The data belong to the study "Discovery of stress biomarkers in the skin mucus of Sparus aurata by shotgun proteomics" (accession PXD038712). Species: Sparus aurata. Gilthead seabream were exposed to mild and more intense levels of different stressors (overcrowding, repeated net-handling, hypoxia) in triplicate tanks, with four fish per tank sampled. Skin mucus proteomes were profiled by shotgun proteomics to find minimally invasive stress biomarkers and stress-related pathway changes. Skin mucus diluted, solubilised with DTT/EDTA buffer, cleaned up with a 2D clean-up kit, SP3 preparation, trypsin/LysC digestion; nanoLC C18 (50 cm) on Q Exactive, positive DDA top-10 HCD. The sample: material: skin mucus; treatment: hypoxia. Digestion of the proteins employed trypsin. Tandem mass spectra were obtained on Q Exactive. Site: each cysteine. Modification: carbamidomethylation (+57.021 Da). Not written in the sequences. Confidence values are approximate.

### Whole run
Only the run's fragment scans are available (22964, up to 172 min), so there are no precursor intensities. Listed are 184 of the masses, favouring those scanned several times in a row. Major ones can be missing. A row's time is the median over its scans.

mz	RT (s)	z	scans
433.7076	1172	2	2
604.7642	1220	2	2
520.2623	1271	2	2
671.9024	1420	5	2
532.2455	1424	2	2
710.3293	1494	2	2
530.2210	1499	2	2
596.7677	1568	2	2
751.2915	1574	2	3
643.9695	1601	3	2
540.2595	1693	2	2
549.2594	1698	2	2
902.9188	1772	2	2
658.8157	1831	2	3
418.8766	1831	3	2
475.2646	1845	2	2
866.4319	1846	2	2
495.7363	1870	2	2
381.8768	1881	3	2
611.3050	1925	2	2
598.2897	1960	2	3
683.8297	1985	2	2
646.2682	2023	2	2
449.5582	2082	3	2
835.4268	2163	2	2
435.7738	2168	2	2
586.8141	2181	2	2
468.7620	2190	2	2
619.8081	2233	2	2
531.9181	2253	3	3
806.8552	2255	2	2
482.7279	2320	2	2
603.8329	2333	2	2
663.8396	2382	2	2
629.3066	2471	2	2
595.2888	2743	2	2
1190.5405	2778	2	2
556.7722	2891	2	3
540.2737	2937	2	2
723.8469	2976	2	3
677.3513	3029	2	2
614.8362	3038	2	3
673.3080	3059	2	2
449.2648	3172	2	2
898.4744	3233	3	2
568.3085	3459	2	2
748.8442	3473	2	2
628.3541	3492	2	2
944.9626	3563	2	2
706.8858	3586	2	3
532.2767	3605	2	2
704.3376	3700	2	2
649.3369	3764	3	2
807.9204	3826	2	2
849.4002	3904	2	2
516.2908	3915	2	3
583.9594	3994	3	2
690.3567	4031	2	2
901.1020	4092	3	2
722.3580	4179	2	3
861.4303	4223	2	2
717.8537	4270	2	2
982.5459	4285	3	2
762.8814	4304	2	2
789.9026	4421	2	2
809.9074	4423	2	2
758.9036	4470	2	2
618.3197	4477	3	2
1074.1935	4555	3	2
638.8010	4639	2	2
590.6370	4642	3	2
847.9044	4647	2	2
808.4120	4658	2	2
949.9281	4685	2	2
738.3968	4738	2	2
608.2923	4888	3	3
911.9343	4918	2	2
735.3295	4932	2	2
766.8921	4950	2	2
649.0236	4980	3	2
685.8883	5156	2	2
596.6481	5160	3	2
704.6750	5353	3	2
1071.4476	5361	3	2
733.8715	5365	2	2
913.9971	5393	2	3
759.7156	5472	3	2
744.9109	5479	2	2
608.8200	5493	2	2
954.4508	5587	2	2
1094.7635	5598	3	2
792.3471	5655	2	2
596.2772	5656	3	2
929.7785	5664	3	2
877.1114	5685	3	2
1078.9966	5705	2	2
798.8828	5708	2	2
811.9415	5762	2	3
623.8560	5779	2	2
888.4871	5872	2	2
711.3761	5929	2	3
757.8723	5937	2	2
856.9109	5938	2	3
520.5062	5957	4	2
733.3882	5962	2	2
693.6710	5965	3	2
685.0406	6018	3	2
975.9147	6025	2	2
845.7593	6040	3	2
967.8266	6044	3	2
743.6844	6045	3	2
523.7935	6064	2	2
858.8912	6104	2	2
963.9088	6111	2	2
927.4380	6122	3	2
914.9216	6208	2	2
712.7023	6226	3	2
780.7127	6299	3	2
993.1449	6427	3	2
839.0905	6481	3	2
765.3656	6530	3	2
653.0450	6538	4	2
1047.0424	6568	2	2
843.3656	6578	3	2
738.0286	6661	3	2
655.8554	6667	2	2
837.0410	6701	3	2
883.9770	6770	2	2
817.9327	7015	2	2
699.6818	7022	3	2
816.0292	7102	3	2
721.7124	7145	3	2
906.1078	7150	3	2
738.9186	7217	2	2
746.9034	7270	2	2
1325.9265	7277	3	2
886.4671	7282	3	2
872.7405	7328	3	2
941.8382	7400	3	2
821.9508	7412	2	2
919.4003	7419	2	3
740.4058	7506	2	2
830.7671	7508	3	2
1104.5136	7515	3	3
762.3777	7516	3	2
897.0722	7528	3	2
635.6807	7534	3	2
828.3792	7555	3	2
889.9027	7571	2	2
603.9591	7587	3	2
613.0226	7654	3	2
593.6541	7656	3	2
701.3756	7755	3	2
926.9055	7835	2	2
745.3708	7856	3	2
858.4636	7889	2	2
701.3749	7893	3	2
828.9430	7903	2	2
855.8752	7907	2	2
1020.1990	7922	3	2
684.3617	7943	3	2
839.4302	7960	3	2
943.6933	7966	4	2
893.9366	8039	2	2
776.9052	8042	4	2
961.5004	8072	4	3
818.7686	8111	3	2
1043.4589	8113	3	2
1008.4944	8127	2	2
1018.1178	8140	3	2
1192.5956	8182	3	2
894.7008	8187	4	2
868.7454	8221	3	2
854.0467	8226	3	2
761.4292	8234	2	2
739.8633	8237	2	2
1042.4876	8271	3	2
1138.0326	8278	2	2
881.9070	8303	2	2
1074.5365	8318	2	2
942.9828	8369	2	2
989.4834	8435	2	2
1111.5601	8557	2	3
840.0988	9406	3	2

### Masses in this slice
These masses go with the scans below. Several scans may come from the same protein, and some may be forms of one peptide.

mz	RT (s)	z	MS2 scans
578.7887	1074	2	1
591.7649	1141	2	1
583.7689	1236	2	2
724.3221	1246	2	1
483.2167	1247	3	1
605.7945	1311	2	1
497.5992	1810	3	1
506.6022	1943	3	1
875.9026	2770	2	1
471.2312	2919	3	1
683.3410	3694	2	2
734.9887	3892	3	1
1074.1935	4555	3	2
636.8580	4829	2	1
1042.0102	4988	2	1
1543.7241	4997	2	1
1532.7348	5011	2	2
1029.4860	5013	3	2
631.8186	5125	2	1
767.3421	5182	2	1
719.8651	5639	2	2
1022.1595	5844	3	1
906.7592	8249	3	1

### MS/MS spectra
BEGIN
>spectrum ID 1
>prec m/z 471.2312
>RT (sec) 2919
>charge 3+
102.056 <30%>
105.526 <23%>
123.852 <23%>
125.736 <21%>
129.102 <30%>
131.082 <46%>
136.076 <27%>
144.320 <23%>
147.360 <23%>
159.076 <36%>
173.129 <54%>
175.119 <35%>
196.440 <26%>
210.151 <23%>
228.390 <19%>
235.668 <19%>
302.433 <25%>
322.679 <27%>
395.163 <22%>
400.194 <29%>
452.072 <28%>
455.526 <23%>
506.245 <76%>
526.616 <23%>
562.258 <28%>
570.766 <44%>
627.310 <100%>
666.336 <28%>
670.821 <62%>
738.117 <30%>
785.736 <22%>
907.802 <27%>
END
Best hit: ASLEGTLAETQNR plus a sodium ion in place of a proton (+21.982 Da), site not determined
Probability correct: 40%
Close rivals: another sequence or form (60%)
Interpreted peaks:
102.056  imm. E
131.082  a2
159.076  b2
175.119  y1
400.194  y3-NH3
506.245  y9++
562.258  y10-NH3++
570.766  y10++
627.310  y11++
670.821  y12++

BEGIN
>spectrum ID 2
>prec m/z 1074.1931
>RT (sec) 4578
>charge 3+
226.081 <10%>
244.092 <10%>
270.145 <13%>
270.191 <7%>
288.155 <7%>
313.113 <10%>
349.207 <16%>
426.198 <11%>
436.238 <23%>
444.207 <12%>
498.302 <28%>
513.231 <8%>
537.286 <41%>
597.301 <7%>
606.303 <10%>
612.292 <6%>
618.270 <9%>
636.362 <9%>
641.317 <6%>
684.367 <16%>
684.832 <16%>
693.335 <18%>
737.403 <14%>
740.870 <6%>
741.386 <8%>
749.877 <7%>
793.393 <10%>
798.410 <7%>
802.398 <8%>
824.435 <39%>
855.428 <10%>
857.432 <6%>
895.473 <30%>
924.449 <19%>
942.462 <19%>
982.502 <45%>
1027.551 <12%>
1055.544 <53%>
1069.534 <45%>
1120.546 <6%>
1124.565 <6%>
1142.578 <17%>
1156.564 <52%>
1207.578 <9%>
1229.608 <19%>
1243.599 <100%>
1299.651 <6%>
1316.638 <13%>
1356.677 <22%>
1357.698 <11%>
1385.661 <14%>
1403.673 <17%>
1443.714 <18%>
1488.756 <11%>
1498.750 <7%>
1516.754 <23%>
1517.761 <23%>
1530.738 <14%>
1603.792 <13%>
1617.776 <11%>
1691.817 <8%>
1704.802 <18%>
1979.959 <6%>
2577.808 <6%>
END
Best hit: RLLDGEGGGSISSSSLSSSSLSSSSASTVTSTTK
Probability correct: 99%
Close rivals: none in contention
Interpreted peaks:
226.081  int. GEG-H2O
244.092  int. GEG
270.145  int. SIS-H2O
270.191  b2
288.155  int. SIS
349.207  y3
436.238  y4
498.302  b4
537.286  y5
606.303  b13-H2O++
684.367  b6
693.335  b15-H2O++
737.403  y7
741.386  b7
749.877  b16-H2O++
793.393  b17-H2O++
798.410  b8
802.398  b17++
824.435  y8
855.428  b9
895.473  y9
924.449  b10-H2O
942.462  b10
982.502  y10
1027.551  a11
1055.544  b11
1069.534  y11
1124.565  b12-H2O
1142.578  b12
1156.564  y12
1229.608  b13
1243.599  y13
1316.638  b14
1356.677  y14
1385.661  b15-H2O
1403.673  b15
1443.714  y15
1488.756  a16
1498.750  b16-H2O
1516.754  b16
1517.761  b16 iso1
1530.738  y16
1603.792  b17
1617.776  y17
1704.802  y18

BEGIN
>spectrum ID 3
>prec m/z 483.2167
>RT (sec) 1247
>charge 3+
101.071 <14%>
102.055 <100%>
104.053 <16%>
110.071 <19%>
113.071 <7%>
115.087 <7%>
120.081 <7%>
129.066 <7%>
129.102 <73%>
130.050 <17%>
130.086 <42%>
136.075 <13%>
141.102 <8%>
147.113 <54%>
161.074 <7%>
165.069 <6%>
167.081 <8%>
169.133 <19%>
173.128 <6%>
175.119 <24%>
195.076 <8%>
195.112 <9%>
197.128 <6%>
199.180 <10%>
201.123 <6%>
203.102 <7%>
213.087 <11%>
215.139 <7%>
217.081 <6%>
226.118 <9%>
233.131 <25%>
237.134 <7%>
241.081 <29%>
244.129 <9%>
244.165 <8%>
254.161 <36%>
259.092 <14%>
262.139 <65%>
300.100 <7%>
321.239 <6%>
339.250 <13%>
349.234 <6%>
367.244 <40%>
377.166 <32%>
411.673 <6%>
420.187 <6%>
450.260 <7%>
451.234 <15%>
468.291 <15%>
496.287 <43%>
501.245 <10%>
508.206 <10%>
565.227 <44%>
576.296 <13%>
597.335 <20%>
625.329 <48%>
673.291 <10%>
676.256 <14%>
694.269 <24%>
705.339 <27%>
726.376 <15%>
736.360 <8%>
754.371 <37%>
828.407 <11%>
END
Best hit: RPIEEEEGMDDK
Probability correct: 99%
Close rivals: none in contention
Interpreted peaks:
102.055  imm. E
104.053  imm. M
129.102  y1-H2O
130.086  y1-NH3
147.113  y1
175.119  b3-H2O++
237.134  b2-NH3
241.081  int. EE-H2O
244.129  y2-H2O
254.161  b2
259.092  int. EE
262.139  y2
339.250  a3
349.234  b3-H2O
367.244  b3
377.166  y3
468.291  a4
496.287  b4
508.206  y4
565.227  y5
597.335  a5
625.329  b5
676.256  y6-H2O
694.269  y6
726.376  a6
736.360  b6-H2O
754.371  b6

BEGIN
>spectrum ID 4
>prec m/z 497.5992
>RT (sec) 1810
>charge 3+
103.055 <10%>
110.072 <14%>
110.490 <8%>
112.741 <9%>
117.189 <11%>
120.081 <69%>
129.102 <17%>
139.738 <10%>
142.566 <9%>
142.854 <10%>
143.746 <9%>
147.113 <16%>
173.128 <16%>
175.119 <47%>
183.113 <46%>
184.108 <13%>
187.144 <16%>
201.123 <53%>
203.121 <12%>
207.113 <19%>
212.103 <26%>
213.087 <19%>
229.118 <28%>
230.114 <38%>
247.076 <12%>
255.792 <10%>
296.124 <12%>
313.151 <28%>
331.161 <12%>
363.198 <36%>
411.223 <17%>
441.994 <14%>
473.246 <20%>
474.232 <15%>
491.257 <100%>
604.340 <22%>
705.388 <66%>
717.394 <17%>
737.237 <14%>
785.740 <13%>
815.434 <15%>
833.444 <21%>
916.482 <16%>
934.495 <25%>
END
Best hit: EVVTQTQTLQTSR
Probability correct: 99%
Close rivals: none in contention
Interpreted peaks:
175.119  y1
201.123  a2
212.103  int. TQ-H2O
229.118  b2
230.114  int. TQ
313.151  int. TQT-H2O
331.161  int. TQT
363.198  y3
411.223  b4-H2O
473.246  y4-H2O
474.232  y4-NH3
491.257  y4
604.340  y5
705.388  y6
815.434  y7-H2O
833.444  y7
916.482  y8-H2O
934.495  y8

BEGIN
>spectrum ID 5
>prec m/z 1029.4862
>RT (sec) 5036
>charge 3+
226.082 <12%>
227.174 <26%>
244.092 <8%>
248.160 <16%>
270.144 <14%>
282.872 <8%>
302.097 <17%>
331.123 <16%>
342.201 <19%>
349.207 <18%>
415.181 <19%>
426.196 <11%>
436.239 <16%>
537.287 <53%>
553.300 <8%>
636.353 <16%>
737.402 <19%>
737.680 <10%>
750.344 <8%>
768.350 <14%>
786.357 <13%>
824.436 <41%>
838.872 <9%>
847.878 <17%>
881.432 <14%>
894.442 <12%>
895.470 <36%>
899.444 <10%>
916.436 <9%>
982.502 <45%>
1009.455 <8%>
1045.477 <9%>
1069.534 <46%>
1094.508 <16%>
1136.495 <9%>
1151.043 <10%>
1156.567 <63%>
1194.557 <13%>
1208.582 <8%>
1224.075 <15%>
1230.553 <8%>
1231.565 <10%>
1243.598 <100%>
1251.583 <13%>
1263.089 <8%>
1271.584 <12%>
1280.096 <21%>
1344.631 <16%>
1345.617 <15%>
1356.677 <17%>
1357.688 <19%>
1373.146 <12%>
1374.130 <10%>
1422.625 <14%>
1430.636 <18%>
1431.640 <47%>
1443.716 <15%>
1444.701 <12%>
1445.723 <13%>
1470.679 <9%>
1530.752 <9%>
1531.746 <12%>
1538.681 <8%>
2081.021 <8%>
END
Best hit: no peptide assigned

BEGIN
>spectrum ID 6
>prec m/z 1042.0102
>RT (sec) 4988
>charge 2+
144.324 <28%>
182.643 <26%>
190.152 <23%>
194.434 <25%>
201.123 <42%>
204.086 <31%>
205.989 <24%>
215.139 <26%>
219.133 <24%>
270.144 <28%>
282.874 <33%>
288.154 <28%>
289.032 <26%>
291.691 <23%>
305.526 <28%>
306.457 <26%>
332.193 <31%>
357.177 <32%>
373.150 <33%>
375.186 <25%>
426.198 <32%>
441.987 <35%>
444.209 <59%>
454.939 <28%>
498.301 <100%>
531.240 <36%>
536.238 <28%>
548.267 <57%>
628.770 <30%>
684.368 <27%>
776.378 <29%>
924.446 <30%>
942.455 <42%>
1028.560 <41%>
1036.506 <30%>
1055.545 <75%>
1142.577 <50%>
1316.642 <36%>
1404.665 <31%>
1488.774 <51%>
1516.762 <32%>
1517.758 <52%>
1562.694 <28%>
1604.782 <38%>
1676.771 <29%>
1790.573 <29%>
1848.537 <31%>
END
Against scan 2, the neutral mass is about 1137.55 Da lighter. The peaks in common include that scan's b4, b6, b10, b11, b12, b14 and b16.
Best hit: RLLDGEGGGSISSSSLSSSSLS
Probability correct: 90%
Close rivals: none in contention
Interpreted peaks:
201.123  y2-H2O
219.133  y2
288.154  y3-H2O
375.186  y4-H2O
498.301  b4
684.368  b6
924.446  b10-H2O
942.455  b10
1055.545  b11
1142.577  b12
1316.642  b14
1516.762  b16
1517.758  b16 iso1

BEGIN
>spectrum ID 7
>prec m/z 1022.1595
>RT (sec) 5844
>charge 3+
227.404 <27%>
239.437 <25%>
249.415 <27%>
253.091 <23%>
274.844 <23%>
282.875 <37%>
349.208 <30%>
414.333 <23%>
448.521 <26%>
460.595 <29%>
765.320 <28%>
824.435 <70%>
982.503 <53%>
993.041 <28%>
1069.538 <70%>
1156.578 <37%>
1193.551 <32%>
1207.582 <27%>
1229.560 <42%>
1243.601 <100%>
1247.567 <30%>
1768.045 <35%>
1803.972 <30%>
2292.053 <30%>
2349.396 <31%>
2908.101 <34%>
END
Compared with scan 2, this peptide measures about 156.10 Da lighter. The peaks in common include scan 2's y3, y8, y10, y11, y12 and y13. Shifted by that mass: scan 2's b15 to 1247.567 (b14 here).
Best hit: LLDGEGGGSISSSSLSSSSLSSSSASTVTSTTK
Probability correct: 60%
Close rivals: another sequence or form (40%)
Interpreted peaks:
349.208  y3
824.435  y8
982.503  y10
1069.538  y11
1156.578  y12
1229.560  b14-H2O
1243.601  y13
1247.567  b14

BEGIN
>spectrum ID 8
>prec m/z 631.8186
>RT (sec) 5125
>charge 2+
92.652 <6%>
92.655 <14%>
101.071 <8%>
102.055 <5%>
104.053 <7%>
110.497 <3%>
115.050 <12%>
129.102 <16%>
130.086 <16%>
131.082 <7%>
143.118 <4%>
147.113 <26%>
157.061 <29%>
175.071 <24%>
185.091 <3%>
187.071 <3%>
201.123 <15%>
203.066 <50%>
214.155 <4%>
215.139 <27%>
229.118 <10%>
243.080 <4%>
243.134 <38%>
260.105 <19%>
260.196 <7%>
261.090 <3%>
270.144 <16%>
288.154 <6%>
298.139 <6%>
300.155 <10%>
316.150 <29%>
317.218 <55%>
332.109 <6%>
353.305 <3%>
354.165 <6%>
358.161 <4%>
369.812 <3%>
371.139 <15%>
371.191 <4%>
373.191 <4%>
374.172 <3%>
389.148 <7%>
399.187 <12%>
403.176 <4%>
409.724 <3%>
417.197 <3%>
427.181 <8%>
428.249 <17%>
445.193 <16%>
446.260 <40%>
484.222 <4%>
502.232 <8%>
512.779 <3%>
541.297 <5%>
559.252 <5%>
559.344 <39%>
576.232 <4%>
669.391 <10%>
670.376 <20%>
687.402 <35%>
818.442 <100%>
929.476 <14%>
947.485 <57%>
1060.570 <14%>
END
Best hit: SDLEMQIEGLK
Probability correct: 99%
Close rivals: none in contention
Interpreted peaks:
101.071  imm. Q
102.055  imm. E
104.053  imm. M
129.102  y1-H2O
130.086  y1-NH3
147.113  y1
175.071  a2
187.071  int. EG
201.123  int. DL-CO
203.066  b2
215.139  int. LE-CO
229.118  int. DL
243.080  int. EM-H2O
243.134  int. LE
260.105  int. MQ
260.196  y2
261.090  int. EM
288.154  a3
298.139  b3-H2O
300.155  int. IEG
316.150  b3
317.218  y3
358.161  int. DLE
371.139  int. EMQ-H2O
371.191  int. QIE
373.191  int. MQI
374.172  int. LEM
389.148  int. EMQ
409.724  y7++
417.197  a4
427.181  b4-H2O
428.249  y4-H2O
445.193  b4
446.260  y4
502.232  int. LEMQ
559.344  y5
576.232  b5
669.391  y6-H2O
670.376  y6-NH3
687.402  y6
818.442  y7
929.476  y8-H2O
947.485  y8
1060.570  y9

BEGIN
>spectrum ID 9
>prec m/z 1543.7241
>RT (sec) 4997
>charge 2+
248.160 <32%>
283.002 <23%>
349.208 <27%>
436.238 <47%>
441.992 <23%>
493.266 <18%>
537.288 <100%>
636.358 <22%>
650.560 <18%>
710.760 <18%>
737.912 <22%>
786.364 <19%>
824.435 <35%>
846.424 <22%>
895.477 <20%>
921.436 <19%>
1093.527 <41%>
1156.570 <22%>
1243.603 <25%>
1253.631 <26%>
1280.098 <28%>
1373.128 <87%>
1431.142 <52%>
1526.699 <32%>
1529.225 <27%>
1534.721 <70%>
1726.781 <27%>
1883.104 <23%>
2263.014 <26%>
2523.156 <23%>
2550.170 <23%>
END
Best hit: not identified

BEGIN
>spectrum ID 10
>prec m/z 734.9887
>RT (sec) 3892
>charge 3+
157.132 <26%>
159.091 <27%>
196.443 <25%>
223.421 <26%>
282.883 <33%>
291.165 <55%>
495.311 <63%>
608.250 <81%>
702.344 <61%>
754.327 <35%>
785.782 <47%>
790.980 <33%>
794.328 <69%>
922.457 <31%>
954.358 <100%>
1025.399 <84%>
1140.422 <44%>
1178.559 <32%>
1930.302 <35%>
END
Best hit: AQQMHTGPVLDACWSDDGSK
Probability correct: 90%
Close rivals: none in contention
Interpreted peaks:
159.091  imm. W
291.165  y3
608.250  y6
754.327  b7
794.328  y7
954.358  y8
1025.399  y9
1140.422  y10
1178.559  b11

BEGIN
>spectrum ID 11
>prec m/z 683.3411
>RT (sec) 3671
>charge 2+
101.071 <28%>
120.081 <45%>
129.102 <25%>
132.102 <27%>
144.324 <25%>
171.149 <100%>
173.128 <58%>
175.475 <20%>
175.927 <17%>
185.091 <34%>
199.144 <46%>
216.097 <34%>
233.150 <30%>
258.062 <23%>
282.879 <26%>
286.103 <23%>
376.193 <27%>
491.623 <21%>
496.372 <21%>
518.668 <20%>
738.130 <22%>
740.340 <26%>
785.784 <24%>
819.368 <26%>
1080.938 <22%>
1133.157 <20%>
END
Best hit: VVSSSTEEVSQTL
Probability correct: 90%
Close rivals: none in contention
Interpreted peaks:
101.071  imm. Q
132.102  y1
171.149  a2
199.144  b2
233.150  y2
819.368  b8

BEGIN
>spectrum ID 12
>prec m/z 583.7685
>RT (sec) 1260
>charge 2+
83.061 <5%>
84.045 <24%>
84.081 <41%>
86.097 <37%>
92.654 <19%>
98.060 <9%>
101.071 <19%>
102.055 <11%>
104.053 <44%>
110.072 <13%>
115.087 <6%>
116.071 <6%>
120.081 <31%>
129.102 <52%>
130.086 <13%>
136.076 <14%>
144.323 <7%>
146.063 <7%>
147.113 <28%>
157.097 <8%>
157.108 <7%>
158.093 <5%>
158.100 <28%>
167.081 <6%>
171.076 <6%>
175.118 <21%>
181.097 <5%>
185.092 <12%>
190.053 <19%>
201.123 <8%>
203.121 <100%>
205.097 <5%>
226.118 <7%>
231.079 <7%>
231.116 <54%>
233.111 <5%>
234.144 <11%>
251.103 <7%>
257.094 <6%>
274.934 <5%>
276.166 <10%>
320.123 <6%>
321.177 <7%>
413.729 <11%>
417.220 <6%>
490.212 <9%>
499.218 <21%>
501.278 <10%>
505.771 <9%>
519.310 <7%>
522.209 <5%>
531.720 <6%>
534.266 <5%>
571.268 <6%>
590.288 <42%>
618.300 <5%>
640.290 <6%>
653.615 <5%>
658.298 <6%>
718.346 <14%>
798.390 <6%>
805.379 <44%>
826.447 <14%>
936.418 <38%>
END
Best hit: MVMSQGGTAER
Probability correct: 99%
Close rivals: none in contention
Interpreted peaks:
84.045  imm. E-H2O
101.071  imm. Q
102.055  imm. E
104.053  imm. M
157.108  y1-H2O
158.093  y1-NH3
175.118  y1
203.121  a2
231.116  b2
590.288  y6
718.346  y7
805.379  y8
936.418  y9

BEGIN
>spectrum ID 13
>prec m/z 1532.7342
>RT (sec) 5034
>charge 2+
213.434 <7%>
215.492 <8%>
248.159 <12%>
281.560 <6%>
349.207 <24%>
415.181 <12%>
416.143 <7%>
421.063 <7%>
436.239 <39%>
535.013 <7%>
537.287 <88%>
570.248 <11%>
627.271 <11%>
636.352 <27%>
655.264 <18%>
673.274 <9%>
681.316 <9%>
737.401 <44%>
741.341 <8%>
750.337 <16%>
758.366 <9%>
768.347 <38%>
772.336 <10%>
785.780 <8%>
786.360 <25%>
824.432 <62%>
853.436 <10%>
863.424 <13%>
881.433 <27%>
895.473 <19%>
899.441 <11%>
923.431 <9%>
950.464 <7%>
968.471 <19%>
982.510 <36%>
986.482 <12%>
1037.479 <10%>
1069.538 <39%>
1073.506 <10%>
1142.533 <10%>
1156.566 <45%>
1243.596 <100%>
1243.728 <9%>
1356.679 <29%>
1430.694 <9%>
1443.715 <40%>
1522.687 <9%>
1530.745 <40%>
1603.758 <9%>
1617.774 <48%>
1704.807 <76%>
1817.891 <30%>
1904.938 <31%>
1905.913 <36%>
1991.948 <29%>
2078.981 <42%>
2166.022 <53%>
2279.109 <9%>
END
Relative to scan 2, this peptide measures about 156.10 Da lighter. Shared peaks include that scan's y11, y12, y13, y14, y15, y16, y17 and y18. Moved by the same mass: scan 2's b10 to 786.360 (b9 here), b11 to 899.441 (b10 here), b12 to 986.482 (b11 here), b13 to 1073.506 (b12 here).
Best hit: LLDGEGGGSISSSSLSSSSLSSSSASTVTSTTK
Probability correct: 99%
Close rivals: none in contention
Interpreted peaks:
248.159  y2
349.207  y3
415.181  int. LDGE
436.239  y4
537.287  y5
636.352  y6
681.316  b8-H2O
737.401  y7
758.366  a9
768.347  b9-H2O
786.360  b9
824.432  y8
881.433  b10-H2O
895.473  y9
899.441  b10
968.471  b11-H2O
982.510  y10
986.482  b11
1069.538  y11
1073.506  b12
1142.533  b13-H2O
1156.566  y12
1243.596  y13
1356.679  y14
1443.715  y15
1530.745  y16
1617.774  y17
1704.807  y18
1817.891  y19
1904.938  y20
1991.948  y21
2078.981  y22
2166.022  y23
2279.109  y24

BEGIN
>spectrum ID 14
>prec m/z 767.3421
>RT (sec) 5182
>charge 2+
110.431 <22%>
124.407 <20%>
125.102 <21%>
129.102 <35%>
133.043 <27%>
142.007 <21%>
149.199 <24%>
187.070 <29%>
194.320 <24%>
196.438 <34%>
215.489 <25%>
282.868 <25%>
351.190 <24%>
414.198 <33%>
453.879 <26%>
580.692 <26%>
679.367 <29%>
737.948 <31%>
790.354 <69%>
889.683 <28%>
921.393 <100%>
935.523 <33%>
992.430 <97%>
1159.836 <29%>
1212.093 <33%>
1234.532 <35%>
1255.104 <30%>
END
Best hit: DALNQAMDEELER
Probability correct: 90%
Close rivals: none in contention
Interpreted peaks:
187.070  b2
414.198  b4
790.354  y6
921.393  y7
992.430  y8
1234.532  y10

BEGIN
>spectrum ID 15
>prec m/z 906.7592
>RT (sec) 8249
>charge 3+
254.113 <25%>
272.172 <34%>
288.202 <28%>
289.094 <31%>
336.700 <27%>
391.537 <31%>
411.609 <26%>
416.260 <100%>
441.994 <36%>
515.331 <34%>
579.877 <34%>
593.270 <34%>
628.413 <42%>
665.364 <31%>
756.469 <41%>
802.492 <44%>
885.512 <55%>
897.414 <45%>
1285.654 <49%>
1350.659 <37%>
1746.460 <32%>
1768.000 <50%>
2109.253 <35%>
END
Best hit: YGMQLAGYQNQVGM[+15.9949]M[+15.9949]EEQLVQLR
Probability correct: 85%
Close rivals: another sequence or form (15%)
Interpreted peaks:
288.202  y2
416.260  y3
515.331  y4
593.270  b5
628.413  y5
756.469  y6
885.512  y7

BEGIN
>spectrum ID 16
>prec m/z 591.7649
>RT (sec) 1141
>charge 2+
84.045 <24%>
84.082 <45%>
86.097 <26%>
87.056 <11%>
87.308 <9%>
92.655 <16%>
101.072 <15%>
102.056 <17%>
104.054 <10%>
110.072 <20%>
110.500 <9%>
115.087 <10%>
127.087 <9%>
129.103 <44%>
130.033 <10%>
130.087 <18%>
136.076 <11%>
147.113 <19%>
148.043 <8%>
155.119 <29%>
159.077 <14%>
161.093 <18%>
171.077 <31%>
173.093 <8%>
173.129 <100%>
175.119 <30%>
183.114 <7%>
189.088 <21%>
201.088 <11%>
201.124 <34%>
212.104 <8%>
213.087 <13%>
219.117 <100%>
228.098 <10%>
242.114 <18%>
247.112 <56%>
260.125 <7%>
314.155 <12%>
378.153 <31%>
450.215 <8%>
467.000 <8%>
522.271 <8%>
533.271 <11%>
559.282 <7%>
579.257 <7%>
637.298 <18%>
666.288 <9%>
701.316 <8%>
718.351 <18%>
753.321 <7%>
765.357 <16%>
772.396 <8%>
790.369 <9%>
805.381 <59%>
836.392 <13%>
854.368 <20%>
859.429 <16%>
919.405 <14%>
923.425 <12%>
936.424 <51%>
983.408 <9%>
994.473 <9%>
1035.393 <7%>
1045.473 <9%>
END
Against scan 12, this peptide measures about 15.99 Da heavier. Shared peaks include that scan's y1, y7, y8 and y9. Moved by the same mass: scan 12's b2 to 247.112.
Best hit: M[+15.9949]VMSQGGTAER
Probability correct: 99%
Close rivals: none in contention
Interpreted peaks:
84.045  imm. E-H2O
101.072  imm. Q
102.056  imm. E
104.054  imm. M
175.119  y1
183.114  b2-CH4SO
219.117  a2
247.112  b2
314.155  b3-CH4SO
378.153  b3
533.271  y5
718.351  y7
805.381  y8
919.405  y9-NH3
936.424  y9

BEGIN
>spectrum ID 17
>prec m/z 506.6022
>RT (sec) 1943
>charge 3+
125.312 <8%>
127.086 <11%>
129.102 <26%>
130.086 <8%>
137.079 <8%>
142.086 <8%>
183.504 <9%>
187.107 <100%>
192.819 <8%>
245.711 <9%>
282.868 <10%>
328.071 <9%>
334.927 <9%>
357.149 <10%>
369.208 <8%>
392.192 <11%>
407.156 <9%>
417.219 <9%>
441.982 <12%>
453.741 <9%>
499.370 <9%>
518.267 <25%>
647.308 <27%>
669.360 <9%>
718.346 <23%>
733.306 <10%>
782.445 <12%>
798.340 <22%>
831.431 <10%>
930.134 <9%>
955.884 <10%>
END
Best hit: KASLEGTLAETQNR
Probability correct: 90%
Close rivals: none in contention
Interpreted peaks:
417.219  y3
518.267  y4
647.308  y5
669.360  b7-H2O
718.346  y6
782.445  b8-H2O
831.431  y7

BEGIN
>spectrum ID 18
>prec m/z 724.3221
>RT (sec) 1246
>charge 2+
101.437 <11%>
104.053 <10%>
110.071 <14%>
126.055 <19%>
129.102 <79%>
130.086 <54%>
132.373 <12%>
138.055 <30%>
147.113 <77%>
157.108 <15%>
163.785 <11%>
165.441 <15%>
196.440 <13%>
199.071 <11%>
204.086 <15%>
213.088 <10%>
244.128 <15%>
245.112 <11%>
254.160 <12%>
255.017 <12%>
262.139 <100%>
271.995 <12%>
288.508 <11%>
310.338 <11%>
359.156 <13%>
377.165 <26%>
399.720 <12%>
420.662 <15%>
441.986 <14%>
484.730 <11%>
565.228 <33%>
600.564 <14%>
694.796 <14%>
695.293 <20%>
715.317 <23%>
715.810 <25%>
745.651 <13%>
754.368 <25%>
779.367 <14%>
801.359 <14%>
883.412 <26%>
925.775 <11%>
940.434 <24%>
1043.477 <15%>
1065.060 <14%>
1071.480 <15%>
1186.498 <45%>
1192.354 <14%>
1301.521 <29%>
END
The same neutral mass as scan 3, in a different charge state and at about the same time. Shared peaks include scan 3's b2, b6, y1, y2, y3 and y5.
Best hit: RPIEEEEGMDDK
Probability correct: 99%
Close rivals: none in contention
Interpreted peaks:
104.053  imm. M
129.102  y1-H2O
130.086  y1-NH3
147.113  y1
244.128  y2-H2O
245.112  y2-NH3
254.160  b2
262.139  y2
359.156  y3-H2O
377.165  y3
565.228  y5
715.317  precursor-H2O++
715.810  precursor-NH3++
754.368  b6
883.412  b7
940.434  b8
1043.477  a9
1071.480  b9
1186.498  b10
1301.521  b11

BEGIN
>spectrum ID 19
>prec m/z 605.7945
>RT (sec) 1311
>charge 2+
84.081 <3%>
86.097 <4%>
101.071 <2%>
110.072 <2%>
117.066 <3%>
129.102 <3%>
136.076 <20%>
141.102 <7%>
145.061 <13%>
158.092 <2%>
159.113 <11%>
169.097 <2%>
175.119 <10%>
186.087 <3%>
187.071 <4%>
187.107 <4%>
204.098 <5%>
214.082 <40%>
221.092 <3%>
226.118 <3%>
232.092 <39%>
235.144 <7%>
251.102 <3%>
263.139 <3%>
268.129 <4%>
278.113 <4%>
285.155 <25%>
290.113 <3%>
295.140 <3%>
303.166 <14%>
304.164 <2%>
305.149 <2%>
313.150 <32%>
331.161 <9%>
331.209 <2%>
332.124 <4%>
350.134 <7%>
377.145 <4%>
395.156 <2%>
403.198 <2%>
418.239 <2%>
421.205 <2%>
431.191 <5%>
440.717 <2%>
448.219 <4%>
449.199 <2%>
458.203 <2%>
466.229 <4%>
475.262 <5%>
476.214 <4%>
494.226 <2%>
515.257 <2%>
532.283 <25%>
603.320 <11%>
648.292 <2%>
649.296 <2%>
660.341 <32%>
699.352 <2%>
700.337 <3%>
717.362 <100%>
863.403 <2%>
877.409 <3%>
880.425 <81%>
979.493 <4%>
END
Best hit: SGSVYGGAGGSGVR
Probability correct: 99%
Close rivals: none in contention
Interpreted peaks:
117.066  a2
136.076  imm. Y
145.061  b2
158.092  y1-NH3
159.113  int. SV-CO
169.097  int. SV-H2O
175.119  y1
186.087  int. GGA
187.107  int. SV
204.098  a3
214.082  b3-H2O
221.092  int. YG
232.092  b3
235.144  int. VY-CO
263.139  int. VY
278.113  int. YGG
303.166  a4
313.150  b4-H2O
331.161  b4
331.209  y3
418.239  y4
440.717  y10++
466.229  a5
475.262  y5
476.214  b5-H2O
494.226  b5
515.257  y6-NH3
532.283  y6
603.320  y7
660.341  y8
699.352  y9-H2O
700.337  y9-NH3
717.362  y9
863.403  y10-NH3
880.425  y10
979.493  y11

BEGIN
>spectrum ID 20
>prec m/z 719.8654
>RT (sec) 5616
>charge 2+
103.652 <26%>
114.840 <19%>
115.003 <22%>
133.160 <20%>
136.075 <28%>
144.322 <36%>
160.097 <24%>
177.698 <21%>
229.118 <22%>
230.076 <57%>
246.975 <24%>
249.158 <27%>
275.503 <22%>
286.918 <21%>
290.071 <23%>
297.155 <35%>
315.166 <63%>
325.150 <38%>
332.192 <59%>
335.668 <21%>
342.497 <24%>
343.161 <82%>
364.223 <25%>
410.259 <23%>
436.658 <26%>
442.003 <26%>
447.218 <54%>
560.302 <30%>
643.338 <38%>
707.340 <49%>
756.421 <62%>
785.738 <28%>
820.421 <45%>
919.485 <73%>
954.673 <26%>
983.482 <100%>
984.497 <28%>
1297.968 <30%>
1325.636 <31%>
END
Best hit: IN[+0.9840]GGIYLM[+15.9949]IDNAK
Probability correct: 99%
Close rivals: none in contention
Interpreted peaks:
136.075  imm. Y
229.118  b2
230.076  int. DN
315.166  y3-NH3
325.150  b4-H2O
332.192  y3
343.161  b4
447.218  y4
560.302  y5
643.338  y6-CH4SO
707.340  y6
756.421  y7-CH4SO
820.421  y7
919.485  y8-CH4SO
983.482  y8
1325.636  y12

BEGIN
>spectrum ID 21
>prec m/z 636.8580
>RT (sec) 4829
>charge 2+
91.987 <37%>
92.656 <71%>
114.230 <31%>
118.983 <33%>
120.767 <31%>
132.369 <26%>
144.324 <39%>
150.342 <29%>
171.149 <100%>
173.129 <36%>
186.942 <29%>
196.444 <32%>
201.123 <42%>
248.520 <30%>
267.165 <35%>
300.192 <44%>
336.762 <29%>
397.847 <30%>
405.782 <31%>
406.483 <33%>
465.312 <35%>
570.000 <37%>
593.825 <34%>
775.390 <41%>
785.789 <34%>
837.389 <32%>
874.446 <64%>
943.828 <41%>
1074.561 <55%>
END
Best hit: VVTVVEEVVDGK
Probability correct: 90%
Close rivals: none in contention
Interpreted peaks:
171.149  a2
300.192  b3
775.390  y7
874.446  y8
1074.561  y10

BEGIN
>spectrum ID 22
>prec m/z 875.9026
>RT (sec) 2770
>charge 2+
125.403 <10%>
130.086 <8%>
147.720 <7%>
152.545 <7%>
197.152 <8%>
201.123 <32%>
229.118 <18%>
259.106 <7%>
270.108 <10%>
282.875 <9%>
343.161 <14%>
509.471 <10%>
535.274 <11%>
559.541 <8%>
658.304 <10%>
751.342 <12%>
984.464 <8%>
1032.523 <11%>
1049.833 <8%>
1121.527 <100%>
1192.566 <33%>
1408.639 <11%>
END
Best hit: DLNSEAPSSVSEATSEK
Probability correct: 90%
Close rivals: none in contention
Interpreted peaks:
130.086  y1-NH3
201.123  a2
229.118  b2
343.161  b3
535.274  y5
751.342  y7
1121.527  y11
1192.566  y12
1408.639  y14

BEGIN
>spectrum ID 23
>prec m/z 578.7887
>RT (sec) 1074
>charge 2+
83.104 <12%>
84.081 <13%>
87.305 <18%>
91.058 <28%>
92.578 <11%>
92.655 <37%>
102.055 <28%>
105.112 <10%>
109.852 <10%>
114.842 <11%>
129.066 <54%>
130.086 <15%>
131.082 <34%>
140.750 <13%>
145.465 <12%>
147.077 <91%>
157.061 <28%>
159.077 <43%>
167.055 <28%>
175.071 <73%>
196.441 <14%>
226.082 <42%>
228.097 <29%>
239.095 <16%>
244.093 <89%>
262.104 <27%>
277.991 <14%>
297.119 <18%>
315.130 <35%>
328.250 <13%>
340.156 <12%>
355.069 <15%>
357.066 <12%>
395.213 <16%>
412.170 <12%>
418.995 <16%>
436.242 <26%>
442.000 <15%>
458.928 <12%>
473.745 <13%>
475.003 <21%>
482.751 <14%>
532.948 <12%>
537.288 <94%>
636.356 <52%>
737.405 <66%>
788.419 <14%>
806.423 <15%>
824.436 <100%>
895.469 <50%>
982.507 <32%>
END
Against scan 13, the neutral mass is about 1907.89 Da lighter. Recurring here: scan 13's y4, y5, y6, y7, y8, y9 and y10.
Best hit: SSSASTVTSTTK
Probability correct: 99%
Close rivals: none in contention
Interpreted peaks:
84.081  imm. K-NH3
130.086  y1-NH3
131.082  int. SA-CO
147.077  a2
157.061  b2-H2O
159.077  int. SA
175.071  b2
244.093  b3-H2O
262.104  b3
315.130  b4-H2O
436.242  y4
482.751  y10-H2O++
537.288  y5
636.356  y6
737.405  y7
806.423  y8-H2O
824.436  y8
895.469  y9
982.507  y10

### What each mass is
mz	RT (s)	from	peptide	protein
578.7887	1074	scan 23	SSSASTVTSTTK	Keratin, type I cytoskeletal 13-like (A0A671WEC4) (or a close relative)
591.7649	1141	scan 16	M[+15.9949]VMSQGGTAER	spats2
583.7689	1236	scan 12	MVMSQGGTAER	spats2
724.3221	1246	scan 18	RPIEEEEGMDDK	ILF3
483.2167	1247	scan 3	RPIEEEEGMDDK	ILF3
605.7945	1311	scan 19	SGSVYGGAGGSGVR	Keratin, type I cytoskeletal 13-like (A0A671WEC4) (or a close relative)
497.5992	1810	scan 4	EVVTQTQTLQTSR	a variant or close relative of Keratin, type I cytoskeletal 13-like (A0A671WEC4)
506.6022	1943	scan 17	KASLEGTLAETQNR	Keratin, type I cytoskeletal 13-like (A0A671WEC4) (or a close relative)
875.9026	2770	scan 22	DLNSEAPSSVSEATSEK	PLCB4
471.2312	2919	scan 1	ASLEGTLAETQNR plus a sodium ion in place of a proton (+21.982 Da), site not determined (only a guess)	Keratin, type I cytoskeletal 13-like (A0A671WEC4) (or a close relative), if the peptide is right
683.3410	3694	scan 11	VVSSSTEEVSQTL	Keratin, type I cytoskeletal 13-like (A0A671WEC4) (or a close relative)
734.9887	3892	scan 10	AQQMHTGPVLDACWSDDGSK	RAE1
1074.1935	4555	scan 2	RLLDGEGGGSISSSSLSSSSLSSSSASTVTSTTK	Keratin, type I cytoskeletal 13-like (A0A671WEC4) (or a close relative)
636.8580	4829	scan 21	VVTVVEEVVDGK	a variant or close relative of Keratin, type I cytoskeletal 13-like (A0A671WEC4)
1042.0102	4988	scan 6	RLLDGEGGGSISSSSLSSSSLS	Keratin, type I cytoskeletal 13-like (A0A671WEC4) (or a close relative)
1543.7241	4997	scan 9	unassigned	-
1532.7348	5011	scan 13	LLDGEGGGSISSSSLSSSSLSSSSASTVTSTTK	Keratin, type I cytoskeletal 13-like (A0A671WEC4) (or a close relative)
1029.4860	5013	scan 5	unassigned	-
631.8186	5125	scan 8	SDLEMQIEGLK	Keratin, type I cytoskeletal 13-like (A0A671WEC4) (or a close relative)
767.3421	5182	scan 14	DALNQAMDEELER	PDHB
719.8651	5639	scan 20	IN[+0.9840]GGIYLM[+15.9949]IDNAK	Keratin, type I cytoskeletal 13-like (A0A671WEC4) (or a close relative)
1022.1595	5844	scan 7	LLDGEGGGSISSSSLSSSSLSSSSASTVTSTTK (uncertain)	Keratin, type I cytoskeletal 13-like (A0A671WEC4) (or a close relative), if the peptide is right
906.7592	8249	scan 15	YGMQLAGYQNQVGM[+15.9949]M[+15.9949]EEQLVQLR	Keratin, type I cytoskeletal 13-like (A0A671WEC4) (or a close relative)

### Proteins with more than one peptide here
- Scans 2, 4, 6, 8, 11, 13, 15, 17, 19, 20, 21 and 23: 12 peptides of Keratin, type I cytoskeletal 13-like (LOC115575999, A0A671WEC4) or of its close relatives. Scans 1 and 7 may belong here too.